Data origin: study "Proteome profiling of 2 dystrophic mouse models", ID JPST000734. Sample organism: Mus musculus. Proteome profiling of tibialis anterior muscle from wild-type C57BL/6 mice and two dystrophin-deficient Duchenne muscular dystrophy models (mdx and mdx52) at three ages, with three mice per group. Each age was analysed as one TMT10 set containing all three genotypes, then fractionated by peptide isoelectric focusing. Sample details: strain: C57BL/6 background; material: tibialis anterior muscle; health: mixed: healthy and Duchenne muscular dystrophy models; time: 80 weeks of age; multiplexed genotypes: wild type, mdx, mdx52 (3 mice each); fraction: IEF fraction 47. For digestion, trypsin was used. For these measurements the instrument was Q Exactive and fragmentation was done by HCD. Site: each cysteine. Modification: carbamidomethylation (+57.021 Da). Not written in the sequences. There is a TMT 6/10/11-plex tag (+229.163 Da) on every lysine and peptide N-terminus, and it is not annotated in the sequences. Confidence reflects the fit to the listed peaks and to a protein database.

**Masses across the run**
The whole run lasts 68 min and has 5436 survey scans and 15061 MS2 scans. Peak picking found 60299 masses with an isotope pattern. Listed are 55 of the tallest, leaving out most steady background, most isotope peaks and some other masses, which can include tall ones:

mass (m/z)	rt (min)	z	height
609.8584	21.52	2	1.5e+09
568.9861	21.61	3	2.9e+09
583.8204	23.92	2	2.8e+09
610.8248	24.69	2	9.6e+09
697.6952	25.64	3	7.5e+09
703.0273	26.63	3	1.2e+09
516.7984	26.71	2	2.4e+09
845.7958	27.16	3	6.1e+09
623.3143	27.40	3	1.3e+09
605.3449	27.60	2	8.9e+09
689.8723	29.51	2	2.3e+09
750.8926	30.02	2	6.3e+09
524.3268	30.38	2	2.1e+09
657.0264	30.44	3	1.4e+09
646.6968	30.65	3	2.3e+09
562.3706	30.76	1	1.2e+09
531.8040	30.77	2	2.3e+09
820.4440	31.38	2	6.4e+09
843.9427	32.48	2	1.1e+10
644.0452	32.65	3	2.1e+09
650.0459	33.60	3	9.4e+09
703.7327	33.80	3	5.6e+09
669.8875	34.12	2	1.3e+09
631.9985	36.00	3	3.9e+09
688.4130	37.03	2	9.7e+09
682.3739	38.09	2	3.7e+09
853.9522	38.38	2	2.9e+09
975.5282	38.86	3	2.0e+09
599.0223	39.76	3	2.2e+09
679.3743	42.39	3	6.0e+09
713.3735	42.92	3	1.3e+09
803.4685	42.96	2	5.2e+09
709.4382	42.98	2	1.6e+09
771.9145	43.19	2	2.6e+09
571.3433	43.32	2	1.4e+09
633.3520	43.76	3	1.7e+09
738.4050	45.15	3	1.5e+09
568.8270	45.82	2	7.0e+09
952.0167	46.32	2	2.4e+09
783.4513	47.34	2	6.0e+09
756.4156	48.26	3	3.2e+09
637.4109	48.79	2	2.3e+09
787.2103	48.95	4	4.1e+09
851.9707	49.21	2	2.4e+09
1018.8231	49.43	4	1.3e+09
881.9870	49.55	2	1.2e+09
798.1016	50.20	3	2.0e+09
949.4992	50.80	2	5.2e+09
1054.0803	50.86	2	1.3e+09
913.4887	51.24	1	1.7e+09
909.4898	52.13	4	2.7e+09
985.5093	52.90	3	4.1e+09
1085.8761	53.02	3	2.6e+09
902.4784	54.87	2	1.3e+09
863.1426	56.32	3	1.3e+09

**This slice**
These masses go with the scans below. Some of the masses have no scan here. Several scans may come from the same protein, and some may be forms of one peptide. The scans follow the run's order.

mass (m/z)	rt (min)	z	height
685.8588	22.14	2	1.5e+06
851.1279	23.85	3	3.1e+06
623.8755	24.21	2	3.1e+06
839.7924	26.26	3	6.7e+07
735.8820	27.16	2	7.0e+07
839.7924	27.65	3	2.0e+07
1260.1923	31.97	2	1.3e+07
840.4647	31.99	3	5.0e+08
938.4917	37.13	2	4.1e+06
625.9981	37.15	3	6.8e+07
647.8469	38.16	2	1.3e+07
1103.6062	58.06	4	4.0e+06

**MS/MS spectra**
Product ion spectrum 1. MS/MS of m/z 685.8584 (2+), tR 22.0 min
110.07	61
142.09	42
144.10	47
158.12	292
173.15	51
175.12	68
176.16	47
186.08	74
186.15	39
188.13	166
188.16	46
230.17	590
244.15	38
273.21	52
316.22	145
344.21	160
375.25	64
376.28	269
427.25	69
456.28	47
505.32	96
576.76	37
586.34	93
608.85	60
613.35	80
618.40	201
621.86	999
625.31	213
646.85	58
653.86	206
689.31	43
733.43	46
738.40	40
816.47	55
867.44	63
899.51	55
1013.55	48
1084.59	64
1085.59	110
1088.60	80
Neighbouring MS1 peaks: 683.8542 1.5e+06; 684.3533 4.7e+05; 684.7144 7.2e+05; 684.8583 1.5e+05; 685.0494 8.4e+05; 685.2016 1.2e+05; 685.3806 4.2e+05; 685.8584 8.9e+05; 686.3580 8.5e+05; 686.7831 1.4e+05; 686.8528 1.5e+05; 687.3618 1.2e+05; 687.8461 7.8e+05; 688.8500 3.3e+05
Assignment: NM[Oxidation]M[Oxidation]DIEK
How sure: 85%
Ions assigned:
| m/z | ion |
|---|---|
| 230.17 | whole tag |
| 316.22 | a1 |
| 344.21 | b1 |
| 376.28 | y1 |
| 427.25 | b2-CH4SO |
| 505.32 | y2 |
| 618.40 | y3 |
| 653.86 | p-CH4SO++ |
| 689.31 | b4-CH4SO |
| 733.43 | y4 |
| 816.47 | y5-CH4SO |

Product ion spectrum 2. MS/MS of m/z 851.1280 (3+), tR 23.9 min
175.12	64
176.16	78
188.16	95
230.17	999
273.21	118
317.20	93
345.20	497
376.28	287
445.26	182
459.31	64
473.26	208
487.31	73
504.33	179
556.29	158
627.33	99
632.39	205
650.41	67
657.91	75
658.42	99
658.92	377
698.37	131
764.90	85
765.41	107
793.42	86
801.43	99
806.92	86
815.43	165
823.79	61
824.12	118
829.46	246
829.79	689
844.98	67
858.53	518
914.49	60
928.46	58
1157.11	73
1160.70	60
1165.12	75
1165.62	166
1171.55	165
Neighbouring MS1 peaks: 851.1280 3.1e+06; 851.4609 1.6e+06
Assignment: DQM[Oxidation]AATEQDKTP[Oxidation]LQQK
How sure: 75%
Ions assigned:
| m/z | ion |
|---|---|
| 230.17 | whole tag |
| 317.20 | a1 |
| 345.20 | b1 |
| 376.28 | y1 |
| 445.26 | a2 |
| 473.26 | b2 |
| 487.31 | y2-NH3 |
| 504.33 | y2 |
| 556.29 | b3-CH4SO |
| 627.33 | b4-CH4SO |
| 632.39 | y3 |
| 650.41 | y7-NH3++ |
| 658.92 | y7++ |
| 698.37 | b5-CH4SO |
| 829.79 | p-CH4SO+++ |
| 844.98 | y10++ |
| 858.53 | y5 |
| 928.46 | b7-CH4SO |
| 1171.55 | b9-CH4SO |

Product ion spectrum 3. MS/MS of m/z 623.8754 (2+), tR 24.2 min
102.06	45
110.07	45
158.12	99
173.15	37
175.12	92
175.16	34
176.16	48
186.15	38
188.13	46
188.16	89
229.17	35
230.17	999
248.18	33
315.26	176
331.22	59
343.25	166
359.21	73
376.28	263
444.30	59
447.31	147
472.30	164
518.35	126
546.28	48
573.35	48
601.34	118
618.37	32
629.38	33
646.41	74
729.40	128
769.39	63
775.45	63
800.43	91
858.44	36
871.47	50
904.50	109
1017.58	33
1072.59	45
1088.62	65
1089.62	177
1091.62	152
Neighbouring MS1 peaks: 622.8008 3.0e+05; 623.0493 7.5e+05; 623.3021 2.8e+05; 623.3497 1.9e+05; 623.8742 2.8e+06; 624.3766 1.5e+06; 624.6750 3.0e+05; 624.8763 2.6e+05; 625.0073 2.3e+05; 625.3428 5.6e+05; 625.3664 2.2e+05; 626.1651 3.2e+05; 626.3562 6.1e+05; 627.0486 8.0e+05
Assignment: IEEQAAK
How sure: 99%
Ions assigned:
| m/z | ion |
|---|---|
| 102.06 | immonium E |
| 230.17 | whole tag |
| 315.26 | a1 |
| 343.25 | b1 |
| 376.28 | y1 |
| 444.30 | a2 |
| 447.31 | y2 |
| 472.30 | b2 |
| 518.35 | y3 |
| 573.35 | a3 |
| 601.34 | b3 |
| 629.38 | y4-NH3 |
| 646.41 | y4 |
| 729.40 | b4 |
| 775.45 | y5 |
| 800.43 | b5 |
| 871.47 | b6 |
| 904.50 | y6 |

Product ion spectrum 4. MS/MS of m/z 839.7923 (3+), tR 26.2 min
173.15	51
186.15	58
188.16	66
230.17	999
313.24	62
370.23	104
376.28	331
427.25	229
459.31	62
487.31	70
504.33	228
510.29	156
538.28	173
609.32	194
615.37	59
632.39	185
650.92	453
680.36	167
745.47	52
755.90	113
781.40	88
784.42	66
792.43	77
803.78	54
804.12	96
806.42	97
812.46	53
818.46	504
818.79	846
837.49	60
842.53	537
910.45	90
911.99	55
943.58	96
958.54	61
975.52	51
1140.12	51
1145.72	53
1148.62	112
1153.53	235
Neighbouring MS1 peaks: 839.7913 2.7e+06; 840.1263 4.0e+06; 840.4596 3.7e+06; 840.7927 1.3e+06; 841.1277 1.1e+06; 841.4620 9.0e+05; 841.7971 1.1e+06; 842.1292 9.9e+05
Assignment: D[Dehydrated]QM[Oxidation]AATEQDKTPLQQK
How sure: 55%
Also possible: DQM[Oxidation]AATEQD[Dehydrated]KTPLQQK [25%]
Same sequence; the site is what is uncertain.
Ions assigned for the leading candidate:
| m/z | ion |
|---|---|
| 230.17 | whole tag |
| 376.28 | y1 |
| 427.25 | a2 |
| 487.31 | y2-NH3 |
| 504.33 | y2 |
| 538.28 | b3-CH4SO |
| 609.32 | b4-CH4SO |
| 615.37 | y3-NH3 |
| 632.39 | y3 |
| 650.92 | y7++ |
| 680.36 | b5-CH4SO |
| 745.47 | y4 |
| 781.40 | b6-CH4SO |
| 818.46 | p-CH4SO+++ |
| 818.79 | p-CH4SO+++ M+1 |
| 842.53 | y5 |
| 910.45 | b7-CH4SO |
| 943.58 | y6 |
| 958.54 | y13++ |
| 1153.53 | b9-CH4SO |

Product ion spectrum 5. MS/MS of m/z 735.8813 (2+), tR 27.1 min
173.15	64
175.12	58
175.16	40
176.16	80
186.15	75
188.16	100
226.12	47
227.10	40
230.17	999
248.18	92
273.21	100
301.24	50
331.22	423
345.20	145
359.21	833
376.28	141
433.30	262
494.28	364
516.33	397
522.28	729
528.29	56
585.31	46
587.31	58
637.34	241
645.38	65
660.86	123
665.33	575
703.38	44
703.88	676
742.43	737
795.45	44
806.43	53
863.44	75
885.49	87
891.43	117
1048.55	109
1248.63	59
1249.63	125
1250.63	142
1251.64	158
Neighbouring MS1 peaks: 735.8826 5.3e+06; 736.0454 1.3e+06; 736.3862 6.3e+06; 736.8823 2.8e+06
Assignment: EYE[Methyl]PEM[Oxidation]GK
How sure: 90%
Ions assigned:
| m/z | ion |
|---|---|
| 227.10 | internal PE |
| 230.17 | whole tag |
| 331.22 | a1 |
| 359.21 | b1 |
| 376.28 | y1 |
| 433.30 | y2 |
| 494.28 | a2 |
| 516.33 | y3-CH4SO |
| 522.28 | b2 |
| 637.34 | a3 |
| 645.38 | y4-CH4SO |
| 665.33 | b3 |
| 703.88 | p-CH4SO++ |
| 742.43 | y5-CH4SO |
| 806.43 | y5 |
| 863.44 | a5 |
| 885.49 | y6-CH4SO |
| 891.43 | b5 |
| 1048.55 | y7-CH4SO |

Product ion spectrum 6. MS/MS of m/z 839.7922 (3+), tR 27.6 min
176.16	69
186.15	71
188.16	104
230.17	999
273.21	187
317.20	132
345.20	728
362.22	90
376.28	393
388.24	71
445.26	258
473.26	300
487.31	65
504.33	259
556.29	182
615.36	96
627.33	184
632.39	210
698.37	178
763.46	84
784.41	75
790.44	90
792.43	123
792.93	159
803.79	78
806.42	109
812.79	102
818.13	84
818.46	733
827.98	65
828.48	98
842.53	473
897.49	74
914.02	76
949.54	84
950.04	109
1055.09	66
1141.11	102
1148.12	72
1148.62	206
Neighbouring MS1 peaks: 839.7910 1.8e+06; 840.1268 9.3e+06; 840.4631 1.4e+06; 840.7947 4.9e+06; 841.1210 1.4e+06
Assignment: DQM[Oxidation]AATEQD[Dehydrated]KTPLQQK
How sure: 75%
Also possible: DQM[Oxidation]AATEQDKT[Dehydrated]PLQQK [10%]
Same sequence; the site is what is uncertain.
Ions assigned for the leading candidate:
| m/z | ion |
|---|---|
| 230.17 | whole tag |
| 317.20 | a1 |
| 345.20 | b1 |
| 376.28 | y1 |
| 445.26 | a2 |
| 473.26 | b2 |
| 487.31 | y2-NH3 |
| 504.33 | y2 |
| 556.29 | b3-CH4SO |
| 615.36 | y3-NH3 |
| 627.33 | b4-CH4SO |
| 632.39 | y3 |
| 698.37 | b5-CH4SO |
| 763.46 | y9++ |
| 818.46 | p-CH4SO+++ |
| 827.98 | y10++ |
| 828.48 | y10++ M+1 |
| 842.53 | y5 |
| 914.02 | y12++ |
| 949.54 | y13++ |
| 950.04 | y13++ M+1 |

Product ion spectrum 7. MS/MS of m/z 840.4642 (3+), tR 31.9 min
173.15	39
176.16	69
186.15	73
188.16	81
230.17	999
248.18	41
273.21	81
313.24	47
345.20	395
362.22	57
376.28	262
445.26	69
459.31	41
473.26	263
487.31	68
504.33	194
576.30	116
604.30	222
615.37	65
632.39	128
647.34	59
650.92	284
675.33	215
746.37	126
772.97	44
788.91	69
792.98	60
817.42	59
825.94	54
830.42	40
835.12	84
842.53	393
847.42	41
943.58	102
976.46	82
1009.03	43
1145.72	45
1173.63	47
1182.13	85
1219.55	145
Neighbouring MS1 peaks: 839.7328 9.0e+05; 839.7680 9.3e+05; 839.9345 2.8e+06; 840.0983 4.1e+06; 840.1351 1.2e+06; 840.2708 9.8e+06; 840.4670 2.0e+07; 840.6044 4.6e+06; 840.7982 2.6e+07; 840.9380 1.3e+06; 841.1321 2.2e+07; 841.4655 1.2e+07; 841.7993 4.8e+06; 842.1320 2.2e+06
Assignment: DQMAATEQDKTPLQQK
How sure: 99%
Ions assigned:
| m/z | ion |
|---|---|
| 230.17 | whole tag |
| 345.20 | b1 |
| 376.28 | y1 |
| 445.26 | a2 |
| 459.31 | internal KT |
| 473.26 | b2 |
| 487.31 | y2-NH3 |
| 504.33 | y2 |
| 576.30 | a3 |
| 604.30 | b3 |
| 615.37 | y3-NH3 |
| 632.39 | y3 |
| 647.34 | a4 |
| 650.92 | y7++ |
| 675.33 | b4 |
| 746.37 | b5 |
| 788.91 | b10++ |
| 830.42 | b11-H2O++ |
| 842.53 | y5 |
| 847.42 | b6 |
| 943.58 | y6 |
| 976.46 | b7 |
| 1219.55 | b9 |

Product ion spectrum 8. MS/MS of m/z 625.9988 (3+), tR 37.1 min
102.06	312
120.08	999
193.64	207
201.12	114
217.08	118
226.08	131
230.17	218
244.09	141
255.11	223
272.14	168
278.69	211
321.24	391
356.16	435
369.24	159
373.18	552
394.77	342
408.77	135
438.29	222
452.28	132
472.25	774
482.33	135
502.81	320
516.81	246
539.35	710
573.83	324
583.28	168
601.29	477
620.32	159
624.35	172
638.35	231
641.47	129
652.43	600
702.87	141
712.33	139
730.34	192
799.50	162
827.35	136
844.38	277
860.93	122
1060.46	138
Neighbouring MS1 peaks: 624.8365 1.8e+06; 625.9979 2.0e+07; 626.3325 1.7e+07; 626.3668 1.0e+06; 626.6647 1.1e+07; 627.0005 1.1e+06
Assignment: RIGIFSENEEVTD[Dehydrated]R
How sure: 85%
Ions assigned:
| m/z | ion |
|---|---|
| 102.06 | immonium E |
| 120.08 | immonium F |
| 193.64 | b1++ |
| 201.12 | internal VT |
| 217.08 | internal SE |
| 226.08 | internal EN-H2O |
| 230.17 | whole tag |
| 244.09 | internal EN |
| 255.11 | y2-NH3 |
| 272.14 | y2 |
| 278.69 | b3++ |
| 356.16 | y3-NH3 |
| 373.18 | y3 |
| 408.77 | b5++ |
| 452.28 | b6++ |
| 472.25 | y4 |
| 482.33 | b2-NH3 |
| 516.81 | b7++ |
| 539.35 | b3-NH3 |
| 573.83 | b8++ |
| 583.28 | y5-H2O |
| 601.29 | y5 |
| 620.32 | p-NH3+++ |
| 638.35 | b9++ |
| 652.43 | b4-NH3 |
| 702.87 | b10++ |
| 712.33 | y6-H2O |
| 730.34 | y6 |
| 799.50 | b5-NH3 |
| 827.35 | y7-NH3 |
| 844.38 | y7 |
| 1060.46 | y9 |

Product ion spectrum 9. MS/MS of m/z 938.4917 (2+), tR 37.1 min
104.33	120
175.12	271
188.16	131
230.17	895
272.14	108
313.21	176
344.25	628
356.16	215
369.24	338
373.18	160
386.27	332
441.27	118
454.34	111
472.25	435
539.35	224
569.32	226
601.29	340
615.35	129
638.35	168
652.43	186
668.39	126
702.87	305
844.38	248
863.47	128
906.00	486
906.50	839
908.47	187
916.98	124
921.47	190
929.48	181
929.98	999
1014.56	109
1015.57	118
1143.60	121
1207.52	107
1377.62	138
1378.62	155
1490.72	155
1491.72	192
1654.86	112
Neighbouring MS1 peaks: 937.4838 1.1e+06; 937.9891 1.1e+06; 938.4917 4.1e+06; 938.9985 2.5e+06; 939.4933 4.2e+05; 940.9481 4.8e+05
Same neutral mass as scan 8, at another charge and at about the same time. Shared peaks include scan 8's b9++, b10++, y2, y3, y4, y5 and y7.
Assignment: RIGIFSENEEVTD[Dehydrated]R
How sure: 85%
Ions assigned:
| m/z | ion |
|---|---|
| 175.12 | y1 |
| 230.17 | whole tag |
| 272.14 | y2 |
| 356.16 | y3-NH3 |
| 373.18 | y3 |
| 386.27 | b1 |
| 472.25 | y4 |
| 539.35 | b3-NH3 |
| 601.29 | y5 |
| 638.35 | b9++ |
| 652.43 | b4-NH3 |
| 702.87 | b10++ |
| 844.38 | y7 |
| 929.48 | p-H2O++ |
| 929.98 | p-NH3++ |
| 1015.57 | b7-NH3 |
| 1207.52 | y10 |
| 1377.62 | y12 |
| 1378.62 | y12 M+1 |
| 1490.72 | y13 |
| 1491.72 | y13 M+1 |

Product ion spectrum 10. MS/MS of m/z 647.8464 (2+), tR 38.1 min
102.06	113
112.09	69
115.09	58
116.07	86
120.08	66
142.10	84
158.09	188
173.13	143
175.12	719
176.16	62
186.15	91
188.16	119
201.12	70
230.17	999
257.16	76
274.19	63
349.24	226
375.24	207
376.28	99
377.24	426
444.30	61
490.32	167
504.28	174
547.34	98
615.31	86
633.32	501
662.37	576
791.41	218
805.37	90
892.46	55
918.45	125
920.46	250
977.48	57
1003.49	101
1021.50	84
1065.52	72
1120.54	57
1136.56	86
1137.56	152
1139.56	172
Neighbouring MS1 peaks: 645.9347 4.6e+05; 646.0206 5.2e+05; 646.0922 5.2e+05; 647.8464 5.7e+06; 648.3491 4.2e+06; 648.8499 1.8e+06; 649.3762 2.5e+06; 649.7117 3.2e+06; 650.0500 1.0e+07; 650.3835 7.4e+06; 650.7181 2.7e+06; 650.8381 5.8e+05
Assignment: FLGDEETVR
How sure: 99%
Ions assigned:
| m/z | ion |
|---|---|
| 102.06 | immonium E |
| 112.09 | immonium R-NH3 |
| 120.08 | immonium F |
| 158.09 | y1-NH3 |
| 173.13 | internal TV-CO |
| 175.12 | y1 |
| 201.12 | internal TV |
| 230.17 | whole tag |
| 257.16 | y2-NH3 |
| 274.19 | y2 |
| 349.24 | a1 |
| 375.24 | y3 |
| 377.24 | b1 |
| 490.32 | b2 |
| 504.28 | y4 |
| 547.34 | b3 |
| 615.31 | y5-H2O |
| 633.32 | y5 |
| 662.37 | b4 |
| 791.41 | b5 |
| 805.37 | y7 |
| 892.46 | a6 |
| 918.45 | y8 |
| 920.46 | b6 |
| 1003.49 | b7-H2O |
| 1021.50 | b7 |

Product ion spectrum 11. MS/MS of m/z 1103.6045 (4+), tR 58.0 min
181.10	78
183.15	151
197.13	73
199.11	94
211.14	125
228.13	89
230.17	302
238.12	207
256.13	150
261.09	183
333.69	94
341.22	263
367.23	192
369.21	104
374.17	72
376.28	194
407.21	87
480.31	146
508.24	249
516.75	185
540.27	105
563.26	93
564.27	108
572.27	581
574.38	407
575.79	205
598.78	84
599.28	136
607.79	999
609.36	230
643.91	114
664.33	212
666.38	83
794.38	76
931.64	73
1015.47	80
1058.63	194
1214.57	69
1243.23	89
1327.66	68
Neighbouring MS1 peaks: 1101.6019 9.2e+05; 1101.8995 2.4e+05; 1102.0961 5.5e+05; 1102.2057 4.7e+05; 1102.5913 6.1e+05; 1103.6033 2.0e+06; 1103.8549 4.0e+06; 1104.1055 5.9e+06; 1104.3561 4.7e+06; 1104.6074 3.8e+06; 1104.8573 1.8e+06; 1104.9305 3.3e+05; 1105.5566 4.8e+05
Assignment: HLEGM[Oxidation]SDQAIMELNLPTGIPIVYELDQNLKPTK
How sure: 90%
Ions assigned:
| m/z | ion |
|---|---|
| 181.10 | internal PT-H2O |
| 183.15 | internal LP-CO |
| 199.11 | internal PT |
| 211.14 | internal LP |
| 228.13 | internal LN |
| 230.17 | whole tag |
| 238.12 | internal PTG-H2O |
| 256.13 | internal PTG |
| 261.09 | internal ME |
| 333.69 | b4++ |
| 341.22 | internal LNL |
| 367.23 | b1 |
| 369.21 | internal LPTG |
| 374.17 | internal IME |
| 376.28 | y1 |
| 407.21 | b5++ |
| 480.31 | b2 |
| 508.24 | b7++ |
| 563.26 | b8-H2O++ |
| 572.27 | b8++ |
| 574.38 | y3 |
| 598.78 | b9-H2O++ |
| 607.79 | b9++ |
| 609.36 | b3 |
| 643.91 | y7++ |
| 664.33 | b10++ |
| 666.38 | b4 |
| 794.38 | b12++ |
| 931.64 | y4 |
| 1015.47 | b7 |
| 1058.63 | y14++ |
| 1214.57 | b9 |
| 1327.66 | b10 |

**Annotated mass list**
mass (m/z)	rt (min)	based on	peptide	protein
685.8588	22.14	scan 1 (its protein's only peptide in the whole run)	NM[Oxidation]M[Oxidation]DIEK	Slc12a4 (rests on one peptide)
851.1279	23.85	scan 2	DQM[Oxidation]AATEQDKTP[Oxidation]LQQK (uncertain)	Atp2a1, if the peptide is right
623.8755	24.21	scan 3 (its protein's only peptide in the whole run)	IEEQAAK	C5 (rests on one peptide)
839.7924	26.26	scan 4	D[Dehydrated]QM[Oxidation]AATEQDKTPLQQK (uncertain)	Atp2a1, if the peptide is right
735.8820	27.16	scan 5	EYE[Methyl]PEM[Oxidation]GK	Atp2a1 (or a close relative)
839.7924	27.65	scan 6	DQM[Oxidation]AATEQD[Dehydrated]KTPLQQK (site uncertain)	Atp2a1
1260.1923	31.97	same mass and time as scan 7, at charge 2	DQMAATEQDKTPLQQK	Atp2a1
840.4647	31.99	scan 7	DQMAATEQDKTPLQQK	Atp2a1
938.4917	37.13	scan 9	RIGIFSENEEVTD[Dehydrated]R	Atp2a1
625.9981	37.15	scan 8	RIGIFSENEEVTD[Dehydrated]R	Atp2a1
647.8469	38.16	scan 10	FLGDEETVR	Pgam2 (or a close relative)
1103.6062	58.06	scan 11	HLEGM[Oxidation]SDQAIMELNLPTGIPIVYELDQNLKPTK	Pgam2

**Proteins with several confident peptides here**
- Scans 5, 6, 7, 8 and 9: 3 peptides of Sarcoplasmic/endoplasmic reticulum calcium ATPase 1 (Atp2a1, Q8R429). These scans cover residues 121-128, 237-252 and 638-651 of its 994 residues. 1 of the peptides could also come from a close relative. Scans 2 and 4 may belong here too.
- Scans 10 and 11: 2 peptides of Phosphoglycerate mutase 2 (Pgam2, O70250). These scans cover residues 196-228 and 232-240 of its 253 residues. 1 of the peptides could also come from a close relative.